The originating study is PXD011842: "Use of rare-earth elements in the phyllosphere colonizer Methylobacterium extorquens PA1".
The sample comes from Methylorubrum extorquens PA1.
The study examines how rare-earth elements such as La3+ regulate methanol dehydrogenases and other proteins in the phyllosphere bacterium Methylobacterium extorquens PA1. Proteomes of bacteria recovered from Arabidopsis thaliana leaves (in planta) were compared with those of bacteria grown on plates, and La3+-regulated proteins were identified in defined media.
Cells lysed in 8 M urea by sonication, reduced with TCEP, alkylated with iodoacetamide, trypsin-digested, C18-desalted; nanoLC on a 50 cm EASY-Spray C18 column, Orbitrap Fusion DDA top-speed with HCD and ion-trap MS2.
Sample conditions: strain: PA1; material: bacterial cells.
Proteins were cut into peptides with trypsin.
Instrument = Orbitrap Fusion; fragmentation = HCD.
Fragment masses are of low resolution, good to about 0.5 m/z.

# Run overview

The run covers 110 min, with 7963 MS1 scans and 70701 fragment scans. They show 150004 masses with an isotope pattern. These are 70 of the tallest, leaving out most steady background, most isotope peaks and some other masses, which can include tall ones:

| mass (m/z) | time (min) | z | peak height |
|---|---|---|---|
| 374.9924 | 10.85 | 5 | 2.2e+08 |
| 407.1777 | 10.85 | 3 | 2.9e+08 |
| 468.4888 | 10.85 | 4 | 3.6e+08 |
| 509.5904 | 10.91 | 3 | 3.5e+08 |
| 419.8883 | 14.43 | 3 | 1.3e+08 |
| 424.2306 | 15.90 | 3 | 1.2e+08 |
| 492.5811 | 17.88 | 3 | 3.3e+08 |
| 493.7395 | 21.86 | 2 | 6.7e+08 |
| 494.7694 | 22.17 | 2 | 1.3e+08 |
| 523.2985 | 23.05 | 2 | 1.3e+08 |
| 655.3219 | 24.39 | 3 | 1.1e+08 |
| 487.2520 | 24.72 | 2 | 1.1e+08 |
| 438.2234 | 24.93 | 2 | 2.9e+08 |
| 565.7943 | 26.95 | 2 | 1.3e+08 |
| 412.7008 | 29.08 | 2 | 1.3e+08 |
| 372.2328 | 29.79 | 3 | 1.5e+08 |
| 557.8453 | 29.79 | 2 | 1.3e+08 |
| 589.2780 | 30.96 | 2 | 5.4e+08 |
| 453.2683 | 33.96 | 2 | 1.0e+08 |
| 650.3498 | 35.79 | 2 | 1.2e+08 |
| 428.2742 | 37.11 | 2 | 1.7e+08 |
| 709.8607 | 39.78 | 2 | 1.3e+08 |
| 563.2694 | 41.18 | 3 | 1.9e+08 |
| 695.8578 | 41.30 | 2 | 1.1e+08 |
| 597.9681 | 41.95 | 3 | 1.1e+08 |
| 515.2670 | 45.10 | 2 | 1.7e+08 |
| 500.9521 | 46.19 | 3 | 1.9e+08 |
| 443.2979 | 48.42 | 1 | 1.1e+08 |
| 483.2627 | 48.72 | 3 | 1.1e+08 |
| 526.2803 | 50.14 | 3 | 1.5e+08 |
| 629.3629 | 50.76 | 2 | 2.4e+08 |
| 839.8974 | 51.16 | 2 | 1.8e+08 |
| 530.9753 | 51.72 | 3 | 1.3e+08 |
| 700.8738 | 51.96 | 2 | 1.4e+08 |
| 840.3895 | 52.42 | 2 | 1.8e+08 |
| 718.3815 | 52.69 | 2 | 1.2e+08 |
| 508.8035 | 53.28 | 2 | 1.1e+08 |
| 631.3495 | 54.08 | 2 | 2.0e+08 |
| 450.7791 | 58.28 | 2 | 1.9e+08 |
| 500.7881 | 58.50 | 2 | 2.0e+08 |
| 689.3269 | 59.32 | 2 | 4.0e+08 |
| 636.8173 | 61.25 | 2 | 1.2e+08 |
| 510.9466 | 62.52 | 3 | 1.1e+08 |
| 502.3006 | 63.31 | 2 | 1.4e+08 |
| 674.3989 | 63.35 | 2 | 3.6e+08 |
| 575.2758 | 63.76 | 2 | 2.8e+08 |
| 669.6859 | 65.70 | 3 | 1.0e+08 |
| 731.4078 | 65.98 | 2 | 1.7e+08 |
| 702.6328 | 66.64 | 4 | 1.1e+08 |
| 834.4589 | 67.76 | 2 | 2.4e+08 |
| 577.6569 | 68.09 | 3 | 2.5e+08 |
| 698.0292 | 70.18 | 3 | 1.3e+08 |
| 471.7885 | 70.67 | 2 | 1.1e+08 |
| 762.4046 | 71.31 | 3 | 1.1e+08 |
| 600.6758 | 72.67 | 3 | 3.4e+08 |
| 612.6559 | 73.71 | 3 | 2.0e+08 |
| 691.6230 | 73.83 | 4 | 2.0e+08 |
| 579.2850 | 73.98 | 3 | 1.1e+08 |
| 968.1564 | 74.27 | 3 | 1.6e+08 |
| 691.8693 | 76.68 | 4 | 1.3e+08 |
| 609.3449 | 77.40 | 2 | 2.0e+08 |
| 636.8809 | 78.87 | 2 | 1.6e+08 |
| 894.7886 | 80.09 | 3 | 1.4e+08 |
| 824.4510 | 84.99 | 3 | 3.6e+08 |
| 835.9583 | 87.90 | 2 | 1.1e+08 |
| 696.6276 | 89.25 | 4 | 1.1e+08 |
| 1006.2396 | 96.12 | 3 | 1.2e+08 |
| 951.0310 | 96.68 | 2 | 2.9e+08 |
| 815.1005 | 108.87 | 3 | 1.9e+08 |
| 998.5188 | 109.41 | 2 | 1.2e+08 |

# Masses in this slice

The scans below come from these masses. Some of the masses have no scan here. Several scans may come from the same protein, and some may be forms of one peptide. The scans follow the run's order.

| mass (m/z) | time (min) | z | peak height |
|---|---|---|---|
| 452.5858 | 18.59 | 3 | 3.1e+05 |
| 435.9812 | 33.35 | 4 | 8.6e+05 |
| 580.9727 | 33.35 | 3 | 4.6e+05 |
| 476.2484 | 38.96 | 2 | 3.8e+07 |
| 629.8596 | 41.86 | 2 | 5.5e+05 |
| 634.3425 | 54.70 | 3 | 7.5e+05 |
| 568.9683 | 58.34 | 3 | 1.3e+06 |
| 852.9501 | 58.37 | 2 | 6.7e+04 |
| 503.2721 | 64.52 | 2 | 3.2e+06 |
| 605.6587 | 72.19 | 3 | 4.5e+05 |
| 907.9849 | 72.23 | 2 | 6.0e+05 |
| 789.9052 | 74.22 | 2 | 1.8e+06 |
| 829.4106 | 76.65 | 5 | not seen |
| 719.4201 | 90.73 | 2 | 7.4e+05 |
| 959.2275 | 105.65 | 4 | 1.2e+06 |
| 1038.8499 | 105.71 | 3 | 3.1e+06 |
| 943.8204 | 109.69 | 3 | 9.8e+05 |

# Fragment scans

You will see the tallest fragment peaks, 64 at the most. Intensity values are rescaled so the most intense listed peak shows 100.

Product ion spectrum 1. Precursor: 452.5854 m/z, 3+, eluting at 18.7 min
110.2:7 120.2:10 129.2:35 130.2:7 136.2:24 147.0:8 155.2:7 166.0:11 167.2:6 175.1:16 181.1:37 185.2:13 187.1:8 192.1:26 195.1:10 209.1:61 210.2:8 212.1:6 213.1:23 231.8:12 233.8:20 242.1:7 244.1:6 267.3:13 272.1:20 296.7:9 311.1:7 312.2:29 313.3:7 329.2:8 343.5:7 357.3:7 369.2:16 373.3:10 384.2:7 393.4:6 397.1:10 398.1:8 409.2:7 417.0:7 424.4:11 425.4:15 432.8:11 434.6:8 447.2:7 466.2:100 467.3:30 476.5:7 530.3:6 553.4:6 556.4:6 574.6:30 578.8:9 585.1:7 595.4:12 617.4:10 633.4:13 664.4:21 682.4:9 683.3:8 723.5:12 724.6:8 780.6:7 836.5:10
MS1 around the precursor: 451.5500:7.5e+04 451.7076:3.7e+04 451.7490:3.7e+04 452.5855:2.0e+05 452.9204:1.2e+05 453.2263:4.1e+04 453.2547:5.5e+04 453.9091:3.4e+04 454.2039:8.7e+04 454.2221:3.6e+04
Interpreted peaks: 175.1 = y1; 272.1 = y2; 369.2 = y3; 185.2 = y3 2+; 466.2 = y4; 233.8 = y4 2+; 595.4 = y5; 723.5 = y6; 836.5 = y7; 574.6 = y10 2+; 209.1 = b2; 633.4 = b6; 181.1 = a2; 110.2 = imm(H); 467.3 = y4 13C
Assignment: AHPDVLKEPPPR
Probability: 0.99
Protein: Mechanosensitive ion channel family protein (KEC54_27525, A0AAX3WES0, Methylorubrum extorquens)

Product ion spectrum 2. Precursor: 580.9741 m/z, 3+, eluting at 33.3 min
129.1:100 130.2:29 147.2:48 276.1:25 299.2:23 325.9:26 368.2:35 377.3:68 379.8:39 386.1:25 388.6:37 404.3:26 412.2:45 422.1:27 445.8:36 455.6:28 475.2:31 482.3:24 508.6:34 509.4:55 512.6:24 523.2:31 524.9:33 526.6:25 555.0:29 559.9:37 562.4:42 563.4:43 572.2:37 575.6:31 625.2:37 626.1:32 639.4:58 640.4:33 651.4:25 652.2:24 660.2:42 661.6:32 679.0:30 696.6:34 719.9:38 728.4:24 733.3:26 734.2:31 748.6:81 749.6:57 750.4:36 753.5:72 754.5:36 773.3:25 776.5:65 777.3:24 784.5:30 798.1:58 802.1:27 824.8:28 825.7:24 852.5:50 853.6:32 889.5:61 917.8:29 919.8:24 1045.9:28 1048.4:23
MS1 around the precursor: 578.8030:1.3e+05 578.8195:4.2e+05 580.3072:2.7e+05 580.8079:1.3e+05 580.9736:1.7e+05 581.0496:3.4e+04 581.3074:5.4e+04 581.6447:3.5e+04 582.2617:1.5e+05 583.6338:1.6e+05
Interpreted peaks: 147.2 = y1; 276.1 = y2; 639.4 = y5; 776.5 = y6; 889.5 = y7; 523.2 = y9 2+; 753.5 = b9; 377.3 = b9 2+; 852.5 = b10; 660.2 = b14 2+; 733.3 = b15 2+; 798.1 = b16 2+; 129.1 = y1-H2O; 754.5 = b9 13C; 777.3 = y6 13C; 853.6 = b10 13C
Assignment: GTRAPAAAGVIHTDFEK
Probability: 0.99
Protein: Ribosome-binding ATPase YchF (ychF, A0AAX3W8B4, Methylorubrum extorquens)

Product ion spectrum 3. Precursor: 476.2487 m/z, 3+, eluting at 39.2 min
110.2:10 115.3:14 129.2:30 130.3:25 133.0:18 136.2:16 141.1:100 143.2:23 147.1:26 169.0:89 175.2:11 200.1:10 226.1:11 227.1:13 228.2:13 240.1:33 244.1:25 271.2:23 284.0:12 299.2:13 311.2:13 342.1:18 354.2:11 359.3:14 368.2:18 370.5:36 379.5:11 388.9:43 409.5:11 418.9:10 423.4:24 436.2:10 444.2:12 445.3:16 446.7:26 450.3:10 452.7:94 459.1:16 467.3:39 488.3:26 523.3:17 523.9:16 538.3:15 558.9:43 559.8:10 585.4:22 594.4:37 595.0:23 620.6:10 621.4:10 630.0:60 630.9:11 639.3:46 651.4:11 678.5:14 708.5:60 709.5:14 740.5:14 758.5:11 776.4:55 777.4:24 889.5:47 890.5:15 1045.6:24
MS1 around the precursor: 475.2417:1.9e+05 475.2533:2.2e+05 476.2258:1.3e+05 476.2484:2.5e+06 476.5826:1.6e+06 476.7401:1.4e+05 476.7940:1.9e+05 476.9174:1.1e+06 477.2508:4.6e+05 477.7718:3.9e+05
Relative to scan 2, the neutral mass is about 314.18 Da lighter. Shared peaks include scan 2's y1, y5, y6 and y9 2+.
Interpreted peaks: 147.1 = y1; 423.4 = y3; 639.3 = y5; 776.4 = y6; 388.9 = y6 2+; 1045.6 = y9; 523.3 = y9 2+; 558.9 = y10 2+; 594.4 = y11 2+; 630.0 = y12 2+; 678.5 = y13 2+; 452.7 = y13 3+; 169.0 = b2; 240.1 = b3; 311.2 = b4; 651.4 = b8; 129.2 = y1-H2O; 758.5 = y6-H2O; 141.1 = a2; 445.3 = y7 2+ or b10 2+; 538.3 = y4 or b7; 889.5 = y7 or b10; 110.2 = imm(H); 777.4 = y6 13C
Assignment: APAAAGVIHTDFEK
Probability: 0.99
Protein: Ribosome-binding ATPase YchF (ychF, A0AAX3W8B4, Methylorubrum extorquens)

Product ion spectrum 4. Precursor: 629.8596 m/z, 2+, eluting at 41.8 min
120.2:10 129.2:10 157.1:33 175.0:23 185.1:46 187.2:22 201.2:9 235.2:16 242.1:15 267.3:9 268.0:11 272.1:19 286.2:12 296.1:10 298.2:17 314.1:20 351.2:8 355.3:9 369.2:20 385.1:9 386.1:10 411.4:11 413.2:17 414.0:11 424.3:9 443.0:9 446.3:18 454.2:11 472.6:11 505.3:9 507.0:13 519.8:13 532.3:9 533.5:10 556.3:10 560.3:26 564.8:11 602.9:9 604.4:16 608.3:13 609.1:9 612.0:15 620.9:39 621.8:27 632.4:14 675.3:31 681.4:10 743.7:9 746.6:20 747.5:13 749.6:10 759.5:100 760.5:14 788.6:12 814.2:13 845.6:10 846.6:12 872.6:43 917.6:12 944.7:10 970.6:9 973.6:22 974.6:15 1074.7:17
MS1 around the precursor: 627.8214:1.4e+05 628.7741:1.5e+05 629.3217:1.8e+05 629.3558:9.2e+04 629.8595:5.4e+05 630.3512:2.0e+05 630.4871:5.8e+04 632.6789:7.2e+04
Interpreted peaks: 175.0 = y1; 446.3 = y4; 560.3 = y5; 759.5 = y7; 872.6 = y8; 973.6 = y9; 1074.7 = y10; 185.1 = b2; 286.2 = b3; 369.2 = b4-H2O; 681.4 = b7-H2O; 157.1 = a2; 620.9 = precursor-H2O 2+; 760.5 = y7 13C; 974.6 = y9 13C
Assignment: LATTLQANTGLR
Probability: 0.99
Protein: Mechanosensitive ion channel family protein (KEC54_27525, A0AAX3WES0, Methylorubrum extorquens)

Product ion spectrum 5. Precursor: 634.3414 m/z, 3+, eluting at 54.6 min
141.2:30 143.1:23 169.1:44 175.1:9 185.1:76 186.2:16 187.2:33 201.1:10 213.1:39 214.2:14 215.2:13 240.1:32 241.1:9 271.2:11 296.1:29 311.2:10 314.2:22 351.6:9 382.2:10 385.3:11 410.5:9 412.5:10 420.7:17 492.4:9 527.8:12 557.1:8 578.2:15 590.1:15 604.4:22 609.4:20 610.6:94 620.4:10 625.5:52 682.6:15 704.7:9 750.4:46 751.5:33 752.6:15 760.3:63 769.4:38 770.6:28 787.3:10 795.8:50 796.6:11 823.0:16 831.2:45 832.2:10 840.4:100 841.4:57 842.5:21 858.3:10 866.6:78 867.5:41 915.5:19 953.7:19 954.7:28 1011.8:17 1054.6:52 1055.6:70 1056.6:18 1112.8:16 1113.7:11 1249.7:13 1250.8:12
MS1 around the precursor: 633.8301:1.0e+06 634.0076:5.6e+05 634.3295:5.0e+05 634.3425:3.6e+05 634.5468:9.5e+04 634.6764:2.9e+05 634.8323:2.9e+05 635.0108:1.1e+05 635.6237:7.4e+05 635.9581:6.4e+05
Interpreted peaks: 175.1 = y1; 492.4 = y4; 620.4 = y5; 1011.8 = y8; 557.1 = y9 2+; 1249.7 = y10; 625.5 = y10 2+; 760.3 = y13 2+; 795.8 = y14 2+; 831.2 = y15 2+; 866.6 = y16 2+; 578.2 = y16 3+; 610.6 = y17 3+; 169.1 = b2; 240.1 = b3; 311.2 = b4; 382.2 = b5; 271.2 = y2-NH3; 141.2 = a2; 1250.8 = y10 13C
Assignment: APAAAGVIHTDFEKGFIR selected as M+1
Probability: 0.99
Protein: Ribosome-binding ATPase YchF (ychF, A0AAX3W8B4, Methylorubrum extorquens)

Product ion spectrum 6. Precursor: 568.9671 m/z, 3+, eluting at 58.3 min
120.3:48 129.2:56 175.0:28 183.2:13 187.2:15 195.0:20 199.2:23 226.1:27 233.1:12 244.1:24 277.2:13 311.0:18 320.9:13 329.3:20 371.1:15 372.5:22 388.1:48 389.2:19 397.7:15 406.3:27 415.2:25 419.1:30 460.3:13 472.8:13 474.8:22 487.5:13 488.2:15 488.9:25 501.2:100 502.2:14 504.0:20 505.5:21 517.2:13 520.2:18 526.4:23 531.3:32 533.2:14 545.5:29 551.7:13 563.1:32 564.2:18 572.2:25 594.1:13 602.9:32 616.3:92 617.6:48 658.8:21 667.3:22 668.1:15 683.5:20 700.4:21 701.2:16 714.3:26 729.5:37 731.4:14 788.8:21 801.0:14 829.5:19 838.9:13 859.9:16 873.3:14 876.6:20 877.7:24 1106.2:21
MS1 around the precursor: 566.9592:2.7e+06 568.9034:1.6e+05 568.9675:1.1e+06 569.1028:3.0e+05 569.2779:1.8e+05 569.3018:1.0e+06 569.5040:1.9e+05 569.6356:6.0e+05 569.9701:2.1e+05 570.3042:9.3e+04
Interpreted peaks: 175.0 = y1; 388.1 = y3; 616.3 = y5; 729.5 = y6; 876.6 = y7; 667.3 = y11 2+; 731.4 = y12 2+; 788.8 = y13 2+; 526.4 = y13 3+; 129.2 = b2; 244.1 = b3; 572.2 = b6; 700.4 = b7; 829.5 = b8; 415.2 = b8 2+; 488.9 = b9 2+; 545.5 = b10 2+; 371.1 = y3-NH3; 226.1 = b3-H2O; 406.3 = b8-H2O 2+; 501.2 = y4 or b5; 602.9 = y10 2+ or b11 2+; 563.1 = precursor-H2O 3+; 120.3 = imm(F)
Assignment: GADKEAKEFLDLVNR
Probability: 0.99
Protein: Ribosome-binding ATPase YchF (ychF, A0AAX3W8B4, Methylorubrum extorquens)

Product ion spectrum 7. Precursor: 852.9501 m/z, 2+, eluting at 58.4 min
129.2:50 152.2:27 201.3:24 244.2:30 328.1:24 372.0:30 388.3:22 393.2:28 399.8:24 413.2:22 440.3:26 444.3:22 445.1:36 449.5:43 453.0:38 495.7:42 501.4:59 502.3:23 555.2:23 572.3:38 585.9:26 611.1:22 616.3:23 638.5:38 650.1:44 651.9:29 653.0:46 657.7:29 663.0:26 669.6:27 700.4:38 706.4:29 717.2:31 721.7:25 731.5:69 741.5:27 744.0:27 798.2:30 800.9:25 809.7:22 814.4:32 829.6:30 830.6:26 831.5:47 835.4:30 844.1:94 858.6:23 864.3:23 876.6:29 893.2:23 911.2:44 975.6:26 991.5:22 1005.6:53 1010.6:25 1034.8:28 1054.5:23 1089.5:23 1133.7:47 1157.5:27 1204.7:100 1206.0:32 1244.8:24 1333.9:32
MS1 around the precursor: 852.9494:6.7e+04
Same neutral mass as scan 6, in a different charge state and at about the same time. Shared peaks include that scan's b3, b6, b7, b8, y3, y5, y7 and y12 2+.
Interpreted peaks: 388.3 = y3; 501.4 = y4; 616.3 = y5; 876.6 = y7; 1005.6 = y8; 1133.7 = y9; 1204.7 = y10; 1333.9 = y11; 731.5 = y12 2+; 129.2 = b2; 244.2 = b3; 572.3 = b6; 700.4 = b7; 829.6 = b8; 858.6 = y7-H2O; 844.1 = precursor-H2O 2+; 502.3 = y4 13C
Assignment: GADKEAKEFLDLVNR
Probability: 0.99
Protein: Ribosome-binding ATPase YchF (ychF, A0AAX3W8B4, Methylorubrum extorquens)

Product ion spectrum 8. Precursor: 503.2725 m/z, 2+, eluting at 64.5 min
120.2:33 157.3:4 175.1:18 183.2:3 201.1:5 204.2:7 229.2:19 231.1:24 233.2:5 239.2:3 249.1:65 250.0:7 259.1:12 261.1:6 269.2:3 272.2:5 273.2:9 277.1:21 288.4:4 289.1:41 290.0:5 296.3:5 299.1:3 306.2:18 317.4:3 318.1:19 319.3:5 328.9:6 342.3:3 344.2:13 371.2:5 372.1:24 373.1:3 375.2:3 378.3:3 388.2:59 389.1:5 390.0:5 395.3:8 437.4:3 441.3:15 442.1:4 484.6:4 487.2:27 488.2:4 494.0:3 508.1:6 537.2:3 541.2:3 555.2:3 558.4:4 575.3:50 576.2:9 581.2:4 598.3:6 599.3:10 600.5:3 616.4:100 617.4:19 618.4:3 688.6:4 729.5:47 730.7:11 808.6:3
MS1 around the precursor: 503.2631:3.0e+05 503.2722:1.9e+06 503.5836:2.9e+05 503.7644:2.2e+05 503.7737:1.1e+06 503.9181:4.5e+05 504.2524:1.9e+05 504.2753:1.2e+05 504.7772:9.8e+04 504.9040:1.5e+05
Compared with scan 6, the neutral mass is about 699.35 Da lighter. Shared peaks include that scan's y1, y3, y5 and y6.
Interpreted peaks: 175.1 = y1; 289.1 = y2; 388.2 = y3; 616.4 = y5; 729.5 = y6; 277.1 = b2; 272.2 = y2-NH3; 371.2 = y3-NH3; 598.3 = y5-H2O; 599.3 = y5-NH3; 259.1 = b2-H2O; 372.1 = b3-H2O; 487.2 = b4-H2O; 249.1 = a2; 120.2 = imm(F); 373.1 = b3-H2O 13C; 389.1 = y3 13C; 488.2 = b4-H2O 13C; 600.5 = y5-NH3 13C; 617.4 = y5 13C; 730.7 = y6 13C
Assignment: EFLDLVNR
Probability: 0.85
Other candidates: anything else (prob. 0.15)
Protein: Ribosome-binding ATPase YchF (ychF, A0AAX3W8B4, Methylorubrum extorquens)

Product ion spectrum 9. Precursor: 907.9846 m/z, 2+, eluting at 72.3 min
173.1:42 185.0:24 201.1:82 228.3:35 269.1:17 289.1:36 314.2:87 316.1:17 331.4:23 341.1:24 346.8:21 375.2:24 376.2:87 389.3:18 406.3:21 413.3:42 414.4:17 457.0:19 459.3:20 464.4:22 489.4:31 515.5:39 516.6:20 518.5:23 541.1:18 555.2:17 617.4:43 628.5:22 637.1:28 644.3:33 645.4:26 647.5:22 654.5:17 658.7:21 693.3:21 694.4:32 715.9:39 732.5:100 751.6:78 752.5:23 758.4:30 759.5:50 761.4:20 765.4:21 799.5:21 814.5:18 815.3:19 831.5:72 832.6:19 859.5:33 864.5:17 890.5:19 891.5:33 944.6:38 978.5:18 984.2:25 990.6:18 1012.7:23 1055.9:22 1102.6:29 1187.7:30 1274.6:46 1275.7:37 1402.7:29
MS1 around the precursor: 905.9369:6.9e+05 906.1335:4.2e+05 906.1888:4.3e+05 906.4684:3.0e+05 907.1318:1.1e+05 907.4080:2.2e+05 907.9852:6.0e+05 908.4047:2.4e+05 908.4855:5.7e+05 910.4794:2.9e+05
Interpreted peaks: 289.1 = y2; 376.2 = y3; 489.4 = y4; 617.4 = y5; 732.5 = y6; 831.5 = y7; 944.6 = y8; 1187.7 = y10; 1274.6 = y11; 1402.7 = y12; 751.6 = y13 2+; 864.5 = y15 2+; 201.1 = b2; 314.2 = b3; 413.3 = b4; 628.5 = b6; 173.1 = a2; 832.6 = y7 13C; 1275.7 = y11 13C
Assignment: SLLVQSDQIVDQISNR
Probability: 0.99
Protein: Mechanosensitive ion channel family protein (KEC54_27525, A0AAX3WES0, Methylorubrum extorquens)

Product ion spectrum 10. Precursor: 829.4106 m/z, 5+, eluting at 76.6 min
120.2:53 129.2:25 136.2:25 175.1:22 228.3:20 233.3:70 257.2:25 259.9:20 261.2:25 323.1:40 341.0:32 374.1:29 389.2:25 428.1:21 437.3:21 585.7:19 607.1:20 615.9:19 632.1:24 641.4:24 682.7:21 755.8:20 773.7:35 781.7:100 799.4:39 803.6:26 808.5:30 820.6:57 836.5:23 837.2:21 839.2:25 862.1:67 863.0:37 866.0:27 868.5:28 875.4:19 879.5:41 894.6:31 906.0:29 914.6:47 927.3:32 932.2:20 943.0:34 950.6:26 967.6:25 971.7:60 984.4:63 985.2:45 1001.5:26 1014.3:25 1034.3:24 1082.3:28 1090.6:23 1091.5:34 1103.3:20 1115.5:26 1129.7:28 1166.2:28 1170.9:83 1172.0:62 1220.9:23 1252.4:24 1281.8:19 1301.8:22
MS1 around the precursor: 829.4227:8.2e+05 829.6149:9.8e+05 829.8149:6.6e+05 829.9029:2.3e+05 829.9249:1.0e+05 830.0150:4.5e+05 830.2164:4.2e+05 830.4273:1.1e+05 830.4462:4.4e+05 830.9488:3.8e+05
Interpreted peaks: 175.1 = y1; 437.3 = y3; 607.1 = y5; 950.6 = y8; 984.4 = y18 2+; 1034.3 = y19 2+; 1091.5 = y20 2+; 1170.9 = y21 2+; 1220.9 = y22 2+; 868.5 = y23 3+; 971.7 = y26 3+; 1014.3 = y27 3+; 1115.5 = y30 3+; 1252.4 = y34 3+; 261.2 = b2; 389.2 = b3; 233.3 = a2; 120.2 = imm(F); 136.2 = imm(Y)
Assignment: LFQQLGLMTAKPVLYVC[+57.0215]NVDEGDADKGN[+0.9840]DKSQAVFDR
Probability: 0.35
Other candidates: LFQQLGLMTAKPVLYVC[+57.0215]N[+0.9840]VDEGDADKGNDKSQAVFDR (prob. 0.15); anything else (prob. 0.50)
Same sequence; the site is what is uncertain.
Protein: Ribosome-binding ATPase YchF (ychF, A0AAX3W8B4, Methylorubrum extorquens), if the peptide is right

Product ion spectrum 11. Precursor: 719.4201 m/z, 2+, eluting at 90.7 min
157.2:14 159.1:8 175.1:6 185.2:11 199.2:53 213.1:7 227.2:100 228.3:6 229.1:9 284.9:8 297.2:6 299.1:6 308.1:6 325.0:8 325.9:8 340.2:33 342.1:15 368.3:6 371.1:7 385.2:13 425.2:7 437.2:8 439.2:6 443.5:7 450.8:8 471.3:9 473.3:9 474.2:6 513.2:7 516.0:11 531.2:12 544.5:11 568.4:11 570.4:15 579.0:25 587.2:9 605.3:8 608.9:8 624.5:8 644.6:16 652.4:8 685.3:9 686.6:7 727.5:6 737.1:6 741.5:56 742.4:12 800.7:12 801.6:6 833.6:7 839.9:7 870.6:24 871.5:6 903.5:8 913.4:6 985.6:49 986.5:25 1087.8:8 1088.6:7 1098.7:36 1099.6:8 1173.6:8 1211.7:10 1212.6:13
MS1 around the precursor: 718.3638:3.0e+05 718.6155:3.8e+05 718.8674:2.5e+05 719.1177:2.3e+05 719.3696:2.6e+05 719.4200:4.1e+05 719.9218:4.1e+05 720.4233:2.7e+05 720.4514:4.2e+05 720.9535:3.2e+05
Interpreted peaks: 175.1 = y1; 531.2 = y5; 644.6 = y6; 741.5 = y7; 870.6 = y8; 985.6 = y9; 1098.7 = y10; 1211.7 = y11; 227.2 = b2; 340.2 = b3; 568.4 = b5; 157.2 = y1-H2O; 385.2 = y3-H2O; 513.2 = y5-H2O; 199.2 = a2; 742.4 = y7 13C; 871.5 = y8 13C; 986.5 = y9 13C; 1099.6 = y10 13C
Assignment: LLLLDEPLGALDR
Probability: 0.99
Protein: ABC transporter ATP-binding protein (KEC54_23515, A0AAX3WEK1, Methylorubrum extorquens)

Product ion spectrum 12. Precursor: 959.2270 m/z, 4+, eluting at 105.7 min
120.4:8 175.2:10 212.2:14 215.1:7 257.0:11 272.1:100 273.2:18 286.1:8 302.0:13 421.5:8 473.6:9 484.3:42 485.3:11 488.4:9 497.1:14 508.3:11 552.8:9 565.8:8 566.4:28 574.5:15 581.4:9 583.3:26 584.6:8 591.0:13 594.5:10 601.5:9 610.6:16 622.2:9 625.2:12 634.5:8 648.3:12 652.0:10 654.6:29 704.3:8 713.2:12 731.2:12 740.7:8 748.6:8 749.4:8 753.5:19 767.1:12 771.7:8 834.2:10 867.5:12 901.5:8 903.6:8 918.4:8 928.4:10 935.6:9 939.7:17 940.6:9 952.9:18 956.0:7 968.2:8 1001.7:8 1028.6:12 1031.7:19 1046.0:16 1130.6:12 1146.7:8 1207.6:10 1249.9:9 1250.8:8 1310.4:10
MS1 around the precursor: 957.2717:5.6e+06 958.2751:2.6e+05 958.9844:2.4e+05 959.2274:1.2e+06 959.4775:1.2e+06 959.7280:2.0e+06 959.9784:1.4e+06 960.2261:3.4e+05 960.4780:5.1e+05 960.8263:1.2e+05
Interpreted peaks: 175.2 = y1; 272.1 = y2; 484.3 = y4; 583.3 = y5; 654.6 = y6; 753.5 = y7; 939.7 = y9; 1249.9 = y12; 302.0 = b3; 634.5 = b6; 968.2 = b19 2+; 1130.6 = b11-H2O; 485.3 = y4 13C; 940.6 = y9 13C; 1250.8 = y12 13C
Assignment: STLFNALTQTAAAQAANYPFC[+57.0215]TIEPNVGEVAVPDPR
Probability: 0.90
Protein: Ribosome-binding ATPase YchF (ychF, A0AAX3W8B4, Methylorubrum extorquens)

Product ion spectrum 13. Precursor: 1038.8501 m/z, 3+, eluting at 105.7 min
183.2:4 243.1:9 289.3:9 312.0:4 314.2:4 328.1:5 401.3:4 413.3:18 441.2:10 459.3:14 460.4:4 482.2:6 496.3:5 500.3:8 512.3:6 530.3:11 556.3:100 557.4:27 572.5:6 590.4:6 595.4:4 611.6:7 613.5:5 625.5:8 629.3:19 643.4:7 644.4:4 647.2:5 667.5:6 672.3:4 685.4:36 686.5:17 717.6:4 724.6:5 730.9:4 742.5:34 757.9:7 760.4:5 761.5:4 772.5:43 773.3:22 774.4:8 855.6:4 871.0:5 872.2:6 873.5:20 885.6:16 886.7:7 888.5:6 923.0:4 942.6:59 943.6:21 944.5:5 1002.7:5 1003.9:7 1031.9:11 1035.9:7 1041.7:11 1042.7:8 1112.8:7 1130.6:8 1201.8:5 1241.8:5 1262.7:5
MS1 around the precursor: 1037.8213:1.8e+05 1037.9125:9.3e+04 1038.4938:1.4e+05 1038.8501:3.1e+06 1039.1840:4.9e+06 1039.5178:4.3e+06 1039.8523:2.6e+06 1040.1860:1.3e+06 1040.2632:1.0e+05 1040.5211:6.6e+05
Interpreted peaks: 289.3 = y2; 556.3 = y5; 685.4 = y6; 772.5 = y7; 885.6 = y8; 942.6 = y9; 1041.7 = y10; 1241.8 = y12; 243.1 = b2; 572.5 = b5; 643.4 = b6; 742.5 = b7; 873.5 = b8; 667.5 = y6-H2O; 625.5 = b6-H2O; 441.2 = b4-H2O or y4-H2O; 459.3 = b4 or y4; 557.4 = y5 13C; 686.5 = y6 13C; 773.3 = y7 13C; 886.7 = y8 13C; 943.6 = y9 13C; 1042.7 = y10 13C
Assignment: IESEIAVMPEADQAEFLEAVGLSEPGLNR
Probability: 0.98
Protein: Ribosome-binding ATPase YchF (ychF, A0AAX3W8B4, Methylorubrum extorquens)

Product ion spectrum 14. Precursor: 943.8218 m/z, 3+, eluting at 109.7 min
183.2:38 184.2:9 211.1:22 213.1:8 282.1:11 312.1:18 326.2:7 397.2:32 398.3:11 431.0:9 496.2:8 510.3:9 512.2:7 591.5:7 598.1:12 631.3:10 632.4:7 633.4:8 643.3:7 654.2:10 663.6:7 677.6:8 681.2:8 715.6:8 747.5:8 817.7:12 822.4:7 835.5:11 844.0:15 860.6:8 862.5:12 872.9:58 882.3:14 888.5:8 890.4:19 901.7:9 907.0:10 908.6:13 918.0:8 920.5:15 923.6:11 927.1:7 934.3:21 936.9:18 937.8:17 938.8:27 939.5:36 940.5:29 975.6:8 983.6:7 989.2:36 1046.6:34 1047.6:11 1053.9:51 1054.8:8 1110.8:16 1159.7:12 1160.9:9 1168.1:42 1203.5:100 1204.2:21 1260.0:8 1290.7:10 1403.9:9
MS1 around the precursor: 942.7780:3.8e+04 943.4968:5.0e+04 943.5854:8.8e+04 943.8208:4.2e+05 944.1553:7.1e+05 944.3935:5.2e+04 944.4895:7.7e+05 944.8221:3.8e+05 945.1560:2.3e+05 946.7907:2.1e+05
Interpreted peaks: 747.5 = y6; 860.6 = y7; 431.0 = y7 2+; 975.6 = y8; 1046.6 = y9; 1159.7 = y10; 1290.7 = y11; 1403.9 = y12; 817.7 = y14 2+; 882.3 = y15 2+; 938.8 = y16 2+; 989.2 = y17 2+; 1053.9 = y18 2+; 1203.5 = y21 2+; 1260.0 = y22 2+; 312.1 = b3; 213.1 = b4 2+; 496.2 = b5; 835.5 = b8-H2O; 397.2 = a4; 872.9 = y23 3+ or y15-H2O 2+; 1047.6 = y9 13C; 1160.9 = y10 13C
Assignment: VDPIADIETIETELMLADLDSLEKR
Probability: 0.99
Protein: Ribosome-binding ATPase YchF (ychF, A0AAX3W8B4, Methylorubrum extorquens)

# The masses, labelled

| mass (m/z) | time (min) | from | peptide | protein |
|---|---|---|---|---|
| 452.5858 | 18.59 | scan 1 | AHPDVLKEPPPR | Mechanosensitive ion channel family protein (A0AAX3WES0) |
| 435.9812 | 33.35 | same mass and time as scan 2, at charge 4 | GTRAPAAAGVIHTDFEK | ychF |
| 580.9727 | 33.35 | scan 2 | GTRAPAAAGVIHTDFEK | ychF |
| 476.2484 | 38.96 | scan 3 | APAAAGVIHTDFEK | ychF |
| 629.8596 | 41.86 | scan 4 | LATTLQANTGLR | Mechanosensitive ion channel family protein (A0AAX3WES0) |
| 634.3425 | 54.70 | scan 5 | APAAAGVIHTDFEKGFIR selected as M+1 | ychF |
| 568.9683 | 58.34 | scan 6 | GADKEAKEFLDLVNR | ychF |
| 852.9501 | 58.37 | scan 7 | GADKEAKEFLDLVNR | ychF |
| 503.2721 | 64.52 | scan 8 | EFLDLVNR | ychF |
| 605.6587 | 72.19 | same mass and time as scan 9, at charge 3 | SLLVQSDQIVDQISNR | Mechanosensitive ion channel family protein (A0AAX3WES0) |
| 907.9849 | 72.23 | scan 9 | SLLVQSDQIVDQISNR | Mechanosensitive ion channel family protein (A0AAX3WES0) |
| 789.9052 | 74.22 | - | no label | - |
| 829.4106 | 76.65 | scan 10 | LFQQLGLMTAKPVLYVC[+57.0215]NVDEGDADKGN[+0.9840]DKSQAVFDR (only a guess) | ychF, if the peptide is right |
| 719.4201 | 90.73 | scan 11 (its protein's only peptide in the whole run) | LLLLDEPLGALDR | ABC transporter ATP-binding protein (A0AAX3WEK1) (rests on one peptide) |
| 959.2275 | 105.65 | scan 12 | STLFNALTQTAAAQAANYPFC[+57.0215]TIEPNVGEVAVPDPR | ychF |
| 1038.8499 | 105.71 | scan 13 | IESEIAVMPEADQAEFLEAVGLSEPGLNR | ychF |
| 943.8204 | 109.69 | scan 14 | VDPIADIETIETELMLADLDSLEKR | ychF |

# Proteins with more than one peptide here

- Scans 1, 4 and 9: 3 peptides of Mechanosensitive ion channel family protein (KEC54_27525, A0AAX3WES0, Methylorubrum extorquens). These scans cover residues 192-207, 524-535 and 778-789 of its 909 residues.
- Scans 2, 3, 5, 6, 7, 8, 12, 13 and 14: 8 peptides of Ribosome-binding ATPase YchF (ychF, A0AAX3W8B4, Methylorubrum extorquens). These scans cover residues 16-51, 120-144, 154-168, 242-270 and 300-320 of its 365 residues. Scan 10 may belong here too.